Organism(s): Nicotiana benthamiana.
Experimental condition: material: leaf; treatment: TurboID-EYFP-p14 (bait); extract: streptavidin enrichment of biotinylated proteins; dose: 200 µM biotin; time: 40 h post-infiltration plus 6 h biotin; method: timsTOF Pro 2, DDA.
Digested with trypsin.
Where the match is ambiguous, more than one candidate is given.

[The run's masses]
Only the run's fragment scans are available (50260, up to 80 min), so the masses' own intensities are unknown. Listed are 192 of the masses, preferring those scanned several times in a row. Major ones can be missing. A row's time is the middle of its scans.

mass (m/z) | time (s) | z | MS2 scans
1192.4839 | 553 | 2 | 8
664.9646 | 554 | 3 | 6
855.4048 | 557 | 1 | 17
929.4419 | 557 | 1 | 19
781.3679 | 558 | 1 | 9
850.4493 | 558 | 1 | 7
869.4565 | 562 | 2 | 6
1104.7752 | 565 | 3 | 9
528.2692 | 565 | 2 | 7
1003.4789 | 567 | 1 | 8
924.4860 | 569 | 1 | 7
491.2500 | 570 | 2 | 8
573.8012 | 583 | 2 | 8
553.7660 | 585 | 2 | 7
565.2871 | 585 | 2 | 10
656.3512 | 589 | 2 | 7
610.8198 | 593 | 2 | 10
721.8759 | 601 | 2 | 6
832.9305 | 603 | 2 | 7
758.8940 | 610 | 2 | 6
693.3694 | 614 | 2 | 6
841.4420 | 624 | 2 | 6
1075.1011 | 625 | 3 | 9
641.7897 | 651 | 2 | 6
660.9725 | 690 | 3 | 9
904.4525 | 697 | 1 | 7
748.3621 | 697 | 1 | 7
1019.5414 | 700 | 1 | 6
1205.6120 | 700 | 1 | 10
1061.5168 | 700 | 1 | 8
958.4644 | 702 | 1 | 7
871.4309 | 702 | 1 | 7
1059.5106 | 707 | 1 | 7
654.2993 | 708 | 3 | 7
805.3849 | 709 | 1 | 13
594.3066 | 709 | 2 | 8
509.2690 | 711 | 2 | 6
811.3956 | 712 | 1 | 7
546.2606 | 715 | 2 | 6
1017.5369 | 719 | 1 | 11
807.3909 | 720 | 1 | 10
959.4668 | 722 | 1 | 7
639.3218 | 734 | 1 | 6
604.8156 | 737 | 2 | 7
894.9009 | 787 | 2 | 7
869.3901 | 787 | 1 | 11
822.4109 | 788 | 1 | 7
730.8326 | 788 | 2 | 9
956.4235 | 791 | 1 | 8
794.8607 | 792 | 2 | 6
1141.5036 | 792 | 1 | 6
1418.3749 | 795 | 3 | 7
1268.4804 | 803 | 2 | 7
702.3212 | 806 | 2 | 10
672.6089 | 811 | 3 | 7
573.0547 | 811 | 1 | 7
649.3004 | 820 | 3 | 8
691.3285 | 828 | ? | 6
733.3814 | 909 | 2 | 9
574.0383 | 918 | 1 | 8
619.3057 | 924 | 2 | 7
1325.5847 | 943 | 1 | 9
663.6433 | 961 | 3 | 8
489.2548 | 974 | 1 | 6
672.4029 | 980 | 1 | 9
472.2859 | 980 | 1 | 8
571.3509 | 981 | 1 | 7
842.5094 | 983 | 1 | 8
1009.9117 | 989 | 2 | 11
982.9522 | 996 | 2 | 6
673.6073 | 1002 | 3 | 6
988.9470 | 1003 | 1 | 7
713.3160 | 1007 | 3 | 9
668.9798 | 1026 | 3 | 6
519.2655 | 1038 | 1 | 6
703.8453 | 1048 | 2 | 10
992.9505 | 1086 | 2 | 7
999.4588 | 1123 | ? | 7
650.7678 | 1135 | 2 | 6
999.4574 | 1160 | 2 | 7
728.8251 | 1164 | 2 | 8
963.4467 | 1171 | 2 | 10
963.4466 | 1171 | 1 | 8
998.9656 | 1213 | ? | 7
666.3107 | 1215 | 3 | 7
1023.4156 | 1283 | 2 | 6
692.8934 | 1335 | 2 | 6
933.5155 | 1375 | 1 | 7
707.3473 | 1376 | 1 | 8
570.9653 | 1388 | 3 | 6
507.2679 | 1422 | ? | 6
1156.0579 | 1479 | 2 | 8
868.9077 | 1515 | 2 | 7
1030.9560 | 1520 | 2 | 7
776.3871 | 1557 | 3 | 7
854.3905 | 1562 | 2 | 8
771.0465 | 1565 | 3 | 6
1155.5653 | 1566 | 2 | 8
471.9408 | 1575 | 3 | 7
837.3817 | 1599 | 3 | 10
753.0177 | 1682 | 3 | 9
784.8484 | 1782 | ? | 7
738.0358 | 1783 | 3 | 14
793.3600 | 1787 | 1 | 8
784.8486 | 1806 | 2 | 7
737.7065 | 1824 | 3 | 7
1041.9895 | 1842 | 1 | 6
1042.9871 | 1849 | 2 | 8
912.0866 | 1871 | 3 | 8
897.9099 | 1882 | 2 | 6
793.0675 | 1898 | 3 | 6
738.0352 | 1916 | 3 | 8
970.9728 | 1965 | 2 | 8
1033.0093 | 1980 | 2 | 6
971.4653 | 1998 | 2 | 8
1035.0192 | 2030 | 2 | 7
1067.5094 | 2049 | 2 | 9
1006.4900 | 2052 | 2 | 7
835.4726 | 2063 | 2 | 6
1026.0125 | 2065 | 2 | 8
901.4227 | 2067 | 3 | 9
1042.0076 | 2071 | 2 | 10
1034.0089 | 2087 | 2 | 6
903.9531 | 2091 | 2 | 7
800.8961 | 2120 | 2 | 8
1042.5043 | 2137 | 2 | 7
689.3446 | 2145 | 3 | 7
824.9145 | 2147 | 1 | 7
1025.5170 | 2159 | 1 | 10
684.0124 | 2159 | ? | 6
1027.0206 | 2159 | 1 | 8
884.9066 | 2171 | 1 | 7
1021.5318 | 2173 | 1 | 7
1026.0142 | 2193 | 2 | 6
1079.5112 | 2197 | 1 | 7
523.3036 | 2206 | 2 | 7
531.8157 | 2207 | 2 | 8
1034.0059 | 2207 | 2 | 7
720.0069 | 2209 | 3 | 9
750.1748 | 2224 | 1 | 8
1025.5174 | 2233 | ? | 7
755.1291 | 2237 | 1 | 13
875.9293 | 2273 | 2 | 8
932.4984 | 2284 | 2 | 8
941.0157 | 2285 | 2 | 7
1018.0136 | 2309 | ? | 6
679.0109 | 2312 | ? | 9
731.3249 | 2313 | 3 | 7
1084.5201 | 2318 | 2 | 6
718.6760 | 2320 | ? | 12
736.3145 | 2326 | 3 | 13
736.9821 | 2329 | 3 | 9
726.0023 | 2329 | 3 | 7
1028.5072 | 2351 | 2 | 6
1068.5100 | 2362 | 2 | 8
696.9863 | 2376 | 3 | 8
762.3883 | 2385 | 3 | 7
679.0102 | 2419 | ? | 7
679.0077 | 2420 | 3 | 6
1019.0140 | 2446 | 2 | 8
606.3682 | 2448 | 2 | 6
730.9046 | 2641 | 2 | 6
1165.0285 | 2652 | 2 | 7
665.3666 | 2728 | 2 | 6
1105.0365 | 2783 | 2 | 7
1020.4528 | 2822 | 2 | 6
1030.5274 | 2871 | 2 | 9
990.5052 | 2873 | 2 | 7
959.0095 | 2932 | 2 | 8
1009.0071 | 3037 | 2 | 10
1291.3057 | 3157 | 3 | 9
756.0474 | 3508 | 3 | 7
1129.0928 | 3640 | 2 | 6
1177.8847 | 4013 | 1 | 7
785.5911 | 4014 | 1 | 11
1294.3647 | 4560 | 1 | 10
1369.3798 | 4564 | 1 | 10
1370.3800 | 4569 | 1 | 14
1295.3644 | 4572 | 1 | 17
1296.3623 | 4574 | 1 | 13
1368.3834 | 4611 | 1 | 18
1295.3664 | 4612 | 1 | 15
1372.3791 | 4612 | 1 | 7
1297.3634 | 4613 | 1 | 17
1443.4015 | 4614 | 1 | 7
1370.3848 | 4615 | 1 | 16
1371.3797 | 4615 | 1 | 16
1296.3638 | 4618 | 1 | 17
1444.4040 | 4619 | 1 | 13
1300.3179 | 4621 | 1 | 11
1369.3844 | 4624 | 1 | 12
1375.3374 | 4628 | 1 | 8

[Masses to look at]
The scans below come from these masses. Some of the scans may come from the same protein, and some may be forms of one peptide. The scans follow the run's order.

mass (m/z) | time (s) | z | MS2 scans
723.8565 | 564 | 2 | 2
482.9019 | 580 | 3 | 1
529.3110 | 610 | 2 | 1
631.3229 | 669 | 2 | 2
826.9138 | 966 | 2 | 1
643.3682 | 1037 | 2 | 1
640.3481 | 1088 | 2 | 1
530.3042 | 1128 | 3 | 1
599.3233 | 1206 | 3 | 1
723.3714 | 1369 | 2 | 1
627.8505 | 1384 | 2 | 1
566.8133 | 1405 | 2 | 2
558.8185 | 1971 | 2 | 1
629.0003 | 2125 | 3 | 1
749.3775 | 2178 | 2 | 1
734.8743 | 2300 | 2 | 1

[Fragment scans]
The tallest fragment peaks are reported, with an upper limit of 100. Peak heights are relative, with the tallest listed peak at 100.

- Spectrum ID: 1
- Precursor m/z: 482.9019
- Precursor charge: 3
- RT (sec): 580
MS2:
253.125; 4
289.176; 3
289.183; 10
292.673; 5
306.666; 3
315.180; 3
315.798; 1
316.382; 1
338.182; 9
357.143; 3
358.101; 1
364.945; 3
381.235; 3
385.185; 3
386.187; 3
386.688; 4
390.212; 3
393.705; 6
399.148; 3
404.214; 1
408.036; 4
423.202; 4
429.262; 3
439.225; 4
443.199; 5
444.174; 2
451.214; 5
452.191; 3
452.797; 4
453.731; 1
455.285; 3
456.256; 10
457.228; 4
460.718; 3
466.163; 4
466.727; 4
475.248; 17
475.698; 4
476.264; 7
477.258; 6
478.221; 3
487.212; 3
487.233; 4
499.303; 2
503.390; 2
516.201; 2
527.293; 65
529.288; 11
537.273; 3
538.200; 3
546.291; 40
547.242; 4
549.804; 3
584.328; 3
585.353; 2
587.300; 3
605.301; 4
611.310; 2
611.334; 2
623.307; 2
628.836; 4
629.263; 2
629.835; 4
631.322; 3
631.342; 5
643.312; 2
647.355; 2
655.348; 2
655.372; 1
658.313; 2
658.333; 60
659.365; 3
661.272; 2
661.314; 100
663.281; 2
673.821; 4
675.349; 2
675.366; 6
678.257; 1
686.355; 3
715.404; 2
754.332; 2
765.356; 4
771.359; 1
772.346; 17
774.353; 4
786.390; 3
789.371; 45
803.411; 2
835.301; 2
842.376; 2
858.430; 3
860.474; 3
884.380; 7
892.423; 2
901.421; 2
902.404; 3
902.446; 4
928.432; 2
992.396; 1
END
Identified fragments: 289.183 y3 | 404.214 y4 | 475.248 y5 | 546.291 y6 | 661.314 y7 | 789.371 y8 | 460.718 y9^2 | 456.256 b4 | 527.293 b5 | 658.333 b6 | 786.390 b7 | 393.705 b7^2 | 901.421 b8 | 451.214 b8^2 | 643.312 y7-18 | 771.359 y8-18 | 772.346 y8-17 | 386.187 y8-18^2 | 902.404 y9-18 | 452.191 y9-17^2 | 658.313 y13-18^2 | 439.225 b4-17 | 385.185 b7-17^2 | 884.380 b8-17 | 478.221 b9-17^2
Assignment: LRGEAMQDAADAAK
Posterior probability: 99%
Next best: none
Protein: Malonyl-CoA-acyl carrier protein transacylase, mitochondrial (LOC104248364, A0A1U7YIG7, Nicotiana sylvestris)

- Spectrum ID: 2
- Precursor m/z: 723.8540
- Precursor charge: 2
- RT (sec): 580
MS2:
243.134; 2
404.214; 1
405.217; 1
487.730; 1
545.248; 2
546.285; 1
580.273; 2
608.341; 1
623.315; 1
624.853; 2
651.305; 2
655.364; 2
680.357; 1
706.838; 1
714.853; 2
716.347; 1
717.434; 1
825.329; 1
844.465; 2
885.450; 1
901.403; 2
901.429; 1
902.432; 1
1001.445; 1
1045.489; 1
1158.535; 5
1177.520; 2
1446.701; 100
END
Same neutral mass as scan 1, in a different charge state and at about the same time. The peaks in common include scan 1's b8, y4 and y6.
Identified fragments: 404.214 y4 | 546.285 y6 | 1177.520 y12 | 901.429 b8 | 1158.535 b11 | 714.853 prec-18^2 | 1446.701 prec | 902.432 b8 iso1
Assignment: LRGEAMQDAADAAK
Posterior probability: 90%
Next best: none
Protein: Malonyl-CoA-acyl carrier protein transacylase, mitochondrial (LOC104248364, A0A1U7YIG7, Nicotiana sylvestris)

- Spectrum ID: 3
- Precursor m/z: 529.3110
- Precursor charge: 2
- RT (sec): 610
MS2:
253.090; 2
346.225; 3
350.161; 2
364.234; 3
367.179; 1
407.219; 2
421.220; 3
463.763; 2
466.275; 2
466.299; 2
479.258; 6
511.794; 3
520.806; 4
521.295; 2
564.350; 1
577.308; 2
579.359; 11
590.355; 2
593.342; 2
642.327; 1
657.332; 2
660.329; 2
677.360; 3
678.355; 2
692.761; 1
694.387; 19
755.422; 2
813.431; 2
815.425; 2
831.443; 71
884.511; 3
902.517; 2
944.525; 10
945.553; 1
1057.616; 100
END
Identified fragments: 466.275 y3 | 579.359 y4 | 694.387 y5 | 831.443 y6 | 944.525 y7 | 364.234 b3 | 479.258 b4 | 677.360 y5-17 | 813.431 y6-18 | 407.219 y6-18^2 | 463.763 y7-18^2 | 346.225 b3-18 | 1057.616 prec | 253.090 internal-HD
Assignment: LIHDLYKR
Posterior probability: 99%
Next best: none
Protein: Large ribosomal subunit protein bL20c (rpl20, Q7YJ38, Nicotiana sylvestris)

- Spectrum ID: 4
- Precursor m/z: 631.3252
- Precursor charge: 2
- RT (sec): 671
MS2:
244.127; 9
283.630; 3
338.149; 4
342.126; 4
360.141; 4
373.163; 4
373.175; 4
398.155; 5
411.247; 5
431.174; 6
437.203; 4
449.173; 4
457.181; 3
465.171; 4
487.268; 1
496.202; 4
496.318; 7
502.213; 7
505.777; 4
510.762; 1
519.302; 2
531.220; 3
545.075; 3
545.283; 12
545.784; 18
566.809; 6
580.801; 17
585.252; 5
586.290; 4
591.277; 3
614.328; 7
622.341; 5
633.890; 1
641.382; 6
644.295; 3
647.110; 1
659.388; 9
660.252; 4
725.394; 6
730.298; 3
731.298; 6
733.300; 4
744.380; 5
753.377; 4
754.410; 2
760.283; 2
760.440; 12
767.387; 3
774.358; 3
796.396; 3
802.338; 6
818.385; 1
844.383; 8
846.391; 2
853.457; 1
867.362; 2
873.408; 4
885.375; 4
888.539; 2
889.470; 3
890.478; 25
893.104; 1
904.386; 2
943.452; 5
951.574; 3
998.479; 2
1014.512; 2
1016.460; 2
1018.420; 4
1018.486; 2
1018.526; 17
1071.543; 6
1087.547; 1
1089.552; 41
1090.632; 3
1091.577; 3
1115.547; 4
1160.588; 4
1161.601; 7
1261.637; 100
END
Identified fragments: 496.318 y4 | 659.388 y5 | 760.440 y6 | 889.470 y7 | 1018.526 y8 | 1089.552 y9 | 545.283 y9^2 | 1160.588 y10 | 580.801 y10^2 | 244.127 b3 | 373.175 b4 | 502.213 b5 | 1016.460 b9 | 1115.547 b10 | 1071.543 y9-18 | 585.252 b6-18 | 885.375 b8-18 | 1087.547 a10 | 1261.637 prec | 360.141 internal-EET | 431.174 internal-AEET | 531.220 internal-ETYH
Assignment: TAAEETYHIVK
Posterior probability: 99%
Next best: none
Protein: Outer envelope pore protein 16, chloroplastic (LOC107781040, A0AC58SYV9, Nicotiana tabacum)

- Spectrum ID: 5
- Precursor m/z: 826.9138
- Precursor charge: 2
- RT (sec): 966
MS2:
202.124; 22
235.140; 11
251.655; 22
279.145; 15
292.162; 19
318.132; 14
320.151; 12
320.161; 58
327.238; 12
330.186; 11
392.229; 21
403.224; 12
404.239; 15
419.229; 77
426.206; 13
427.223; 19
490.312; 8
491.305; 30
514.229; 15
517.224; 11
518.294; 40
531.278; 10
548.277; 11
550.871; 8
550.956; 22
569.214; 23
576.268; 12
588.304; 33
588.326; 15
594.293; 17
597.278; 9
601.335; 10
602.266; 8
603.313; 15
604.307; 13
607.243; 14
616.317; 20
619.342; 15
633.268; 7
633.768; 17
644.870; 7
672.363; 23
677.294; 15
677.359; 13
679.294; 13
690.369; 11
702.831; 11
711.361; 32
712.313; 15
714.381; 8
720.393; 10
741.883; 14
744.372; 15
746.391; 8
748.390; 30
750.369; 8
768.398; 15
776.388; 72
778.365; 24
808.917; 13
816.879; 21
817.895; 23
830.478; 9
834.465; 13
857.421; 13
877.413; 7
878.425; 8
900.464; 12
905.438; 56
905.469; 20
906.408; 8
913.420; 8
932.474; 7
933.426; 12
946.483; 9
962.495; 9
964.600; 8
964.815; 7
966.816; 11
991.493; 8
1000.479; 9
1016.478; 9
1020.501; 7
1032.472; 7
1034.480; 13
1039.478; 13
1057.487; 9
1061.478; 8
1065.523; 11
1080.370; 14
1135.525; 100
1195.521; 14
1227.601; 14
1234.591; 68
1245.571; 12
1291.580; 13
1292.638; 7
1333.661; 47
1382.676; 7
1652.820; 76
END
Identified fragments: 403.224 y3 | 531.278 y4 | 588.304 y5 | 776.388 y7 | 905.438 y8 | 1034.480 y9 | 1135.525 y10 | 1234.591 y11 | 1333.661 y12 | 320.161 b3 | 419.229 b4 | 518.294 b5 | 619.342 b6 | 748.390 b7 | 877.413 b8 | 1065.523 b10 | 1016.478 y9-18 | 601.335 b6-18 | 292.162 a3 | 720.393 a7 | 817.895 prec-18^2 | 1652.820 prec | 318.132 internal-EST
Assignment: YGVVVTEESTGQVER
Posterior probability: 99%
Next best: none
Protein: a variant or close relative of mannose-1-phosphate guanylyltransferase (LOC104244055, A0A1U7Y6U4, Nicotiana sylvestris)

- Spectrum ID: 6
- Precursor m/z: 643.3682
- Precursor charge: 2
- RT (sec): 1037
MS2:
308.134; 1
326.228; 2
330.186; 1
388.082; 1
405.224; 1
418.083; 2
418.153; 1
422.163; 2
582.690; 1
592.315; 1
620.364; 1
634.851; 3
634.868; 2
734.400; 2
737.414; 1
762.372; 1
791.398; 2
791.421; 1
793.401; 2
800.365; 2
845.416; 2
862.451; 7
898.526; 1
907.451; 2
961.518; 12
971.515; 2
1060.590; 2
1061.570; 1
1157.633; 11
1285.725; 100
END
Identified fragments: 405.224 y3 | 734.400 y6 | 791.398 y7 | 862.451 y8 | 961.518 y9 | 1060.590 y10 | 1157.633 y11 | 845.416 y8-17 | 634.851 prec-17^2
Assignment: KPVVAGDTLVMR
Posterior probability: 99%
Next best: none
Protein: 3-hydroxyacyl-[acyl-carrier-protein] dehydratase (LOC104211388, A0A1U7VA73, Nicotiana sylvestris)

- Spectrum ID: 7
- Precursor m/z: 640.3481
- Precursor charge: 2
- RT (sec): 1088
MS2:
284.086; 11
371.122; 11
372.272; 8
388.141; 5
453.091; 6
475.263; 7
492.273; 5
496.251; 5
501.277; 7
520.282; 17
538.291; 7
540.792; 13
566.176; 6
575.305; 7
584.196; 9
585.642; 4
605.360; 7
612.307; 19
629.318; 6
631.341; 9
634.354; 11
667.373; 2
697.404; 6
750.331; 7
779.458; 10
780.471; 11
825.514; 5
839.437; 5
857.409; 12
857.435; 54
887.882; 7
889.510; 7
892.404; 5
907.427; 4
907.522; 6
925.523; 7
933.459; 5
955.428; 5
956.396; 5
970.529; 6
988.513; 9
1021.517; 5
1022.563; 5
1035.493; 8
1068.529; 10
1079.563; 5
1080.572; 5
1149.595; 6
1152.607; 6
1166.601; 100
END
Identified fragments: 538.291 y4 | 779.458 y6 | 907.522 y7 | 1022.563 y8 | 1079.563 y9 | 1166.601 y10 | 857.435 b8 | 970.529 b9 | 520.282 y4-18 | 889.510 y7-18 | 1149.595 y10-17 | 839.437 b8-18 | 631.341 prec-18^2 | 1080.572 y9 iso1
Assignment: ISGDQLKDLYK
Posterior probability: 99%
Next best: none
Protein: phosphopyruvate hydratase (LOC104215959, A0A1U7VQN7, Nicotiana sylvestris)

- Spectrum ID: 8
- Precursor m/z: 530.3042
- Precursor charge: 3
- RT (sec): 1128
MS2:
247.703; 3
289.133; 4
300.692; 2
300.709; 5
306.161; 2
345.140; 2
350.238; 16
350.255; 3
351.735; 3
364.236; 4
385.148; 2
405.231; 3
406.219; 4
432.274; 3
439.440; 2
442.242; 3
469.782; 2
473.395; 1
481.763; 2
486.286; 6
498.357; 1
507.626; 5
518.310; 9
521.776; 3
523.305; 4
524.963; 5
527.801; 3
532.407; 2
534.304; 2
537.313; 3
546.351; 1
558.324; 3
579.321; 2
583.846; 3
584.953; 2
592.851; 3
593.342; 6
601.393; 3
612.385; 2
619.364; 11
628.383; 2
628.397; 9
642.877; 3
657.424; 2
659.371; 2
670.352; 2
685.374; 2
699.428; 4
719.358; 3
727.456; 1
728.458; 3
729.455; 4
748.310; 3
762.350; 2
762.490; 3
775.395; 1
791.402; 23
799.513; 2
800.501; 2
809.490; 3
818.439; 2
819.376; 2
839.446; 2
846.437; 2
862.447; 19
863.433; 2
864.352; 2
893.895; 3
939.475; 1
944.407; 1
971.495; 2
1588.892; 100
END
Against scan 6, the neutral mass is about 303.17 Da heavier. Recurring here: that scan's y3, y7 and y8.
Identified fragments: 306.161 y2 | 405.231 y3 | 518.310 y4 | 619.364 y5 | 791.402 y7 | 862.447 y8 | 579.321 y11^2 | 432.274 b3 | 628.397 b5 | 727.456 b6 | 364.236 b6^2 | 592.851 b11^2 | 289.133 y2-17 | 583.846 b11-18^2 | 345.140 internal-AGDT
Assignment: FRKPVVAGDTLVMR
Posterior probability: 99%
Next best: none
Protein: 3-hydroxyacyl-[acyl-carrier-protein] dehydratase (LOC104211388, A0A1U7VA73, Nicotiana sylvestris)

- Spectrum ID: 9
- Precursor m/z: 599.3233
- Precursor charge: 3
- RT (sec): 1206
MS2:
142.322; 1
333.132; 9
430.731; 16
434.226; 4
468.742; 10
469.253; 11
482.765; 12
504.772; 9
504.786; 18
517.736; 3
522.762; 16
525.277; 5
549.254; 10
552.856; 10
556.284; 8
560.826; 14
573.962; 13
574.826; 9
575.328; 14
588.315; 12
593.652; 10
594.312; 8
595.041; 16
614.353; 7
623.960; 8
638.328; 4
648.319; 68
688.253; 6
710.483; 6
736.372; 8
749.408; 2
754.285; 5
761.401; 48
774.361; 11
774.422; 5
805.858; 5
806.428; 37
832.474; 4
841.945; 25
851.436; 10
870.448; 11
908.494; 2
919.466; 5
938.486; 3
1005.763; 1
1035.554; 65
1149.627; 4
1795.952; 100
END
Identified fragments: 434.226 y4 | 549.254 y5 | 648.319 y6 | 761.401 y7 | 806.428 y16^2 | 841.945 y17^2 | 468.742 b10^2 | 1035.554 b11 | 574.826 b12^2 | 919.466 b10-17 | 593.652 prec-17^3 | 1795.952 prec
Assignment: LASGSHIVGNVIVDESAK
Posterior probability: 90%
Next best: none
Protein: mannose-1-phosphate guanylyltransferase (LOC104244055, A0A1U7Y6U4, Nicotiana sylvestris)

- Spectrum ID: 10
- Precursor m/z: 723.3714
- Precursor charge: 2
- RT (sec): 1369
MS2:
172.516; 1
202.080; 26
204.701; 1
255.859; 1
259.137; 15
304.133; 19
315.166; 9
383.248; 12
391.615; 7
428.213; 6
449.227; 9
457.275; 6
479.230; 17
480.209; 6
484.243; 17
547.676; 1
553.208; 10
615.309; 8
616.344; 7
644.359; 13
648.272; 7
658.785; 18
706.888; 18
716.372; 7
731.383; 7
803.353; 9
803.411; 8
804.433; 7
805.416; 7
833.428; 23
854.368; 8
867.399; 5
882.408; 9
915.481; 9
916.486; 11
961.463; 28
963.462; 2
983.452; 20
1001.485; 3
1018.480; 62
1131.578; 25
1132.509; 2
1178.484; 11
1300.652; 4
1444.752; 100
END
Identified fragments: 615.309 y5 | 716.372 y6 | 961.463 y9 | 1018.480 y10 | 1131.578 y11 | 202.080 b2 | 315.166 b3
Assignment: SNIIGSASTGTFYK
Posterior probability: 90%
Next best: none
Protein: Probably inactive leucine-rich repeat receptor-like protein kinase At5g48380 (LOC104218927, A0A1U7W0P5, Nicotiana sylvestris)

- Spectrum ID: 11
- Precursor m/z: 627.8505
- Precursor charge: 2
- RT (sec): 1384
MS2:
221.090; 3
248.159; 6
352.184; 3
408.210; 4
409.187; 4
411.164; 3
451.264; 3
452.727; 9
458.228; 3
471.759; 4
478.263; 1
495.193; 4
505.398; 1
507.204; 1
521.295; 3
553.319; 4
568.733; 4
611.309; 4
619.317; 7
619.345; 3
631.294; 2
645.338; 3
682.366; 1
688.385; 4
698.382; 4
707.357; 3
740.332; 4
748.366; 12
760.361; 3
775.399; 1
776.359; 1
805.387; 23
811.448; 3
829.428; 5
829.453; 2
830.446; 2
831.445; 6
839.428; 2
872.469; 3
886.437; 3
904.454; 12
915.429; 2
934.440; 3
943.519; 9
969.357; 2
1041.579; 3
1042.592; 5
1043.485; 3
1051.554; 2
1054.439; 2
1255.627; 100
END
Identified fragments: 553.319 y4 | 682.366 y5 | 829.428 y6 | 471.759 y7^2 | 1041.579 y8 | 521.295 y8^2
Assignment: VNVLFEHIQR
Posterior probability: 90%
Next best: none
Protein: pyruvate decarboxylase (LOC104220230, A0A1U7VSN0, Nicotiana sylvestris)

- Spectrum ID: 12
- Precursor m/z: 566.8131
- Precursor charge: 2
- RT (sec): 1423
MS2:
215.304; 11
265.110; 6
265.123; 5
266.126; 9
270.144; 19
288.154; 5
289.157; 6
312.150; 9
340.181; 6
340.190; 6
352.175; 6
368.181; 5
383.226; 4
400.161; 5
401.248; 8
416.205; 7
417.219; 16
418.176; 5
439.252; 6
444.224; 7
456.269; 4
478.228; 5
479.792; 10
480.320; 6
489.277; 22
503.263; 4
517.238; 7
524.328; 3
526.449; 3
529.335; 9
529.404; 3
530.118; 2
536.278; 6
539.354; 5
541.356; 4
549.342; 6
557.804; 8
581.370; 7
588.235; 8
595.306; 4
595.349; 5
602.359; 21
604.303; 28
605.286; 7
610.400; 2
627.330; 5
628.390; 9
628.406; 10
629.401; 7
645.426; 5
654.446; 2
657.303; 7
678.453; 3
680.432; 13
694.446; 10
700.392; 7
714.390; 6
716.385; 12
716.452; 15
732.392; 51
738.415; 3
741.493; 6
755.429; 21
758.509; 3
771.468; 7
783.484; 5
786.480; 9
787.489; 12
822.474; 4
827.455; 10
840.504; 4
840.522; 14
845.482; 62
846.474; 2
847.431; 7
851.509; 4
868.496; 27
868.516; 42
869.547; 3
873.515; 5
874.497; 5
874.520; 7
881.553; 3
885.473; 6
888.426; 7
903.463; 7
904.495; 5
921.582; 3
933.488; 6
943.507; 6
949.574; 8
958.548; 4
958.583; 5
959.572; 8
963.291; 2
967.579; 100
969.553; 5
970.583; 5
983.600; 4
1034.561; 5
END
Identified fragments: 265.123 y2 | 604.303 y5 | 732.392 y6 | 845.482 y7 | 958.548 y8 | 479.792 y8^2 | 288.154 b3 | 529.335 b5 | 755.429 b7 | 868.516 b8 | 967.579 b9 | 714.390 y6-18 | 827.455 y7-18 | 270.144 b3-18 | 383.226 b4-18 | 738.415 b7-17 | 949.574 b9-18 | 840.522 a8 | 557.804 prec-18^2 | 340.190 internal-PEI | 439.252 internal-PEIV
Assignment: SSILKPEIVM[Oxidation]
Posterior probability: 99%
Next best: none
Protein: mannose-1-phosphate guanylyltransferase (LOC104244055, A0A1U7Y6U4, Nicotiana sylvestris)

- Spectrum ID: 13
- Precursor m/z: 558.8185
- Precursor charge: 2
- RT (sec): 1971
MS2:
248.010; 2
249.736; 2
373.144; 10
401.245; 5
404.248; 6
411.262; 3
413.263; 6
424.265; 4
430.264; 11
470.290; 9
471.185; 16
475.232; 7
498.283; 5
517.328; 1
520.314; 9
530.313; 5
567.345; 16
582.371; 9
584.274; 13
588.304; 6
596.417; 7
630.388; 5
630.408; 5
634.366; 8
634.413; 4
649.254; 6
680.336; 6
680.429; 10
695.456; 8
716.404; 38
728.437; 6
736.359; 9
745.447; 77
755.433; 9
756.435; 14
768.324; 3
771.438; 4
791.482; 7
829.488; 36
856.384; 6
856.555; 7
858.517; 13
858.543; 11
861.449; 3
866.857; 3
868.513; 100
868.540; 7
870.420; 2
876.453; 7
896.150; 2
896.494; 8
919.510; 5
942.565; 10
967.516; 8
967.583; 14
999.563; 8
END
Compared with scan 12, this peptide measures about 15.99 Da lighter. The peaks in common include scan 12's b7, b8 and b9. Shifted by that mass: scan 12's y5 to 588.304, y6 to 716.404, y7 to 829.488, y8 to 942.565.
Identified fragments: 588.304 y5 | 716.404 y6 | 829.488 y7 | 942.565 y8 | 401.245 b4 | 755.433 b7 | 868.513 b8 | 967.583 b9
Assignment: SSILKPEIVM
Posterior probability: 99%
Next best: none
Protein: mannose-1-phosphate guanylyltransferase (LOC104244055, A0A1U7Y6U4, Nicotiana sylvestris)

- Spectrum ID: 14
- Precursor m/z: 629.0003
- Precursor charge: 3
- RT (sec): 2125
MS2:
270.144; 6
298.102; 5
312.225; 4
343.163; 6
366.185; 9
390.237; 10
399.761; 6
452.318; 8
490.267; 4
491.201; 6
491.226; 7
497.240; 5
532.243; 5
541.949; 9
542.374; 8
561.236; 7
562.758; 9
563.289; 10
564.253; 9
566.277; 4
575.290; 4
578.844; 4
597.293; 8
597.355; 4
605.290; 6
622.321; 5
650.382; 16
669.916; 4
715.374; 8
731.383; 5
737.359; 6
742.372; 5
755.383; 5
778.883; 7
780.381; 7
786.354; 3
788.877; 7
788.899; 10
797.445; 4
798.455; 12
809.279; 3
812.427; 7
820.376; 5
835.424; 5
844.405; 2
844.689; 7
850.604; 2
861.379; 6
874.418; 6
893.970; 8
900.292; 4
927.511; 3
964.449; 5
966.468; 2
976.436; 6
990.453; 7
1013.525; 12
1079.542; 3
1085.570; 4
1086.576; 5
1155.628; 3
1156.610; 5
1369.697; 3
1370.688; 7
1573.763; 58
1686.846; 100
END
Identified fragments: 390.237 y3 | 650.382 y5 | 797.445 y6 | 1013.525 y8 | 1369.697 y12 | 1573.763 y14 | 1686.846 y15 | 312.225 b3 | 812.427 b15^2 | 778.883 y14-17^2 | 835.424 y15-17^2
Assignment: VVIGM[Oxidation]DVAASEFFLKDK
Posterior probability: 98%
Next best: none
Protein: a variant or close relative of phosphopyruvate hydratase (LOC104215959, A0A1U7VQN7, Nicotiana sylvestris)

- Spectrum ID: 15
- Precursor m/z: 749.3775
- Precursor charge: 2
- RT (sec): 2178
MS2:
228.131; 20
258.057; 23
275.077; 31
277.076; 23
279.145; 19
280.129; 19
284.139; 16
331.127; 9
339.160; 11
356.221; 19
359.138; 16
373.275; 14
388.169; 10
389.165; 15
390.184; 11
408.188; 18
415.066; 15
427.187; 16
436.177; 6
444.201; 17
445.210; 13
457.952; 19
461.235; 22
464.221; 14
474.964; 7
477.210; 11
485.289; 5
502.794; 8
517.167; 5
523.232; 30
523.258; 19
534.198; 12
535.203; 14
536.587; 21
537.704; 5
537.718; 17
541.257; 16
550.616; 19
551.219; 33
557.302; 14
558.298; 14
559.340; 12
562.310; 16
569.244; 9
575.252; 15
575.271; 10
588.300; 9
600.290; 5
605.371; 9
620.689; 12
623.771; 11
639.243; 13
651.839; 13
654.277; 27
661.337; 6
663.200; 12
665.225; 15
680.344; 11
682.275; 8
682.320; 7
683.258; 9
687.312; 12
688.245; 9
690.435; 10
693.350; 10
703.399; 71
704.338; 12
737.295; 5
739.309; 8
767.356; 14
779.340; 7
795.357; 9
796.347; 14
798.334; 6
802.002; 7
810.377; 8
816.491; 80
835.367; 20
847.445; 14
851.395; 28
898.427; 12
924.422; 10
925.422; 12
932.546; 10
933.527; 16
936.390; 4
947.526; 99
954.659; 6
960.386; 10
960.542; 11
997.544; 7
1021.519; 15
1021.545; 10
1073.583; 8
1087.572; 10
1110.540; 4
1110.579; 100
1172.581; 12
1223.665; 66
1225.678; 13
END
Identified fragments: 373.275 y3 | 703.399 y6 | 816.491 y7 | 947.526 y8 | 1110.579 y9 | 1223.665 y10 | 275.077 b2 | 388.169 b3 | 551.219 b4 | 682.275 b5 | 795.357 b6 | 485.289 y4-17 | 258.057 b2-17 | 534.198 b4-17 | 523.232 a4 | 654.277 a5 | 767.356 a6 | 331.127 internal-SNE | 356.221 internal-EII
Assignment: NC[Carbamidomethyl]LYMISNEIIK
Posterior probability: 99%
Next best: none
Protein: Large ribosomal subunit protein bL20c (rpl20, Q7YJ38, Nicotiana sylvestris)

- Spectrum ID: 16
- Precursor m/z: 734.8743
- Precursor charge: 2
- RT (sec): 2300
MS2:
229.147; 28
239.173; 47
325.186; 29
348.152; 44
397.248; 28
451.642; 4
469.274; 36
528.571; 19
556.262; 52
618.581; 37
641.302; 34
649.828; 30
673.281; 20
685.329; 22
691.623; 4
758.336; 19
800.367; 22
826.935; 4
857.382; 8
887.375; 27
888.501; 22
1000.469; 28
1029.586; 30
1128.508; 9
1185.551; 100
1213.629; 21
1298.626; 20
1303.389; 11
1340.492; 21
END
Identified fragments: 685.329 y5 | 800.367 y6 | 887.375 y7 | 1000.469 y8 | 1185.551 y10 | 1298.626 y11 | 649.828 y11^2 | 469.274 b5 | 556.262 y9-17^2 | 641.302 y11-17^2 | 348.152 internal-FEA
Assignment: AVLGQLSDYFEAR
Posterior probability: 99%
Next best: none
Protein: Histone-lysine N-methyltransferase setd3 (LOC104223142, A0A1U7WDT9, Nicotiana sylvestris)

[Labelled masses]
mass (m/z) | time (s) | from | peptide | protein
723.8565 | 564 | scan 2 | LRGEAMQDAADAAK | Malonyl-CoA-acyl carrier protein transacylase, mitochondrial (A0A1U7YIG7)
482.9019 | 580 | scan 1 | LRGEAMQDAADAAK | Malonyl-CoA-acyl carrier protein transacylase, mitochondrial (A0A1U7YIG7)
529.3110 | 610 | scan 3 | LIHDLYKR | rpl20
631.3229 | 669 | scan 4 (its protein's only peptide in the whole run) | TAAEETYHIVK | Outer envelope pore protein 16, chloroplastic (A0AC58SYV9) (rests on one peptide)
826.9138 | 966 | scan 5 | YGVVVTEESTGQVER | a variant or close relative of mannose-1-phosphate guanylyltransferase (A0A1U7Y6U4)
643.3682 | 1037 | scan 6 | KPVVAGDTLVMR | 3-hydroxyacyl-[acyl-carrier-protein] dehydratase (A0A1U7VA73)
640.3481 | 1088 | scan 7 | ISGDQLKDLYK | phosphopyruvate hydratase (A0A1U7VQN7)
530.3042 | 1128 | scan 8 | FRKPVVAGDTLVMR | 3-hydroxyacyl-[acyl-carrier-protein] dehydratase (A0A1U7VA73)
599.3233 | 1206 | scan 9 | LASGSHIVGNVIVDESAK | mannose-1-phosphate guanylyltransferase (A0A1U7Y6U4)
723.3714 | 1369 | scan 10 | SNIIGSASTGTFYK | Probably inactive leucine-rich repeat receptor-like protein kinase At5g48380 (A0A1U7W0P5)
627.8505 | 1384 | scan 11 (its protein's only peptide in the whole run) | VNVLFEHIQR | pyruvate decarboxylase (A0A1U7VSN0) (rests on one peptide)
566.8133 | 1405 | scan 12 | SSILKPEIVM[Oxidation] | mannose-1-phosphate guanylyltransferase (A0A1U7Y6U4)
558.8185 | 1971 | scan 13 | SSILKPEIVM | mannose-1-phosphate guanylyltransferase (A0A1U7Y6U4)
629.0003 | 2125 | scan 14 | VVIGM[Oxidation]DVAASEFFLKDK | a variant or close relative of phosphopyruvate hydratase (A0A1U7VQN7)
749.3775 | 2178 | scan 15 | NC[Carbamidomethyl]LYMISNEIIK | rpl20
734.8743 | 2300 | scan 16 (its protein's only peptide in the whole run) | AVLGQLSDYFEAR | Histone-lysine N-methyltransferase setd3 (A0A1U7WDT9) (rests on one peptide)

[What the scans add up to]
- Scans 3 and 15: 2 peptides of Large ribosomal subunit protein bL20c (rpl20, Q7YJ38, Nicotiana sylvestris). These scans cover residues 28-35 and 53-64 of its 75 residues.
- Scans 5, 9, 12 and 13: 3 peptides of mannose-1-phosphate guanylyltransferase (LOC104244055, A0A1U7Y6U4, Nicotiana sylvestris) or of its close relatives.
- Scans 6 and 8: 2 peptides of 3-hydroxyacyl-[acyl-carrier-protein] dehydratase (LOC104211388, A0A1U7VA73, Nicotiana sylvestris). These scans cover residues 174-187 of its 224 residues.
- Scans 7 and 14: 2 peptides of phosphopyruvate hydratase (LOC104215959, A0A1U7VQN7, Nicotiana sylvestris) or of its close relatives.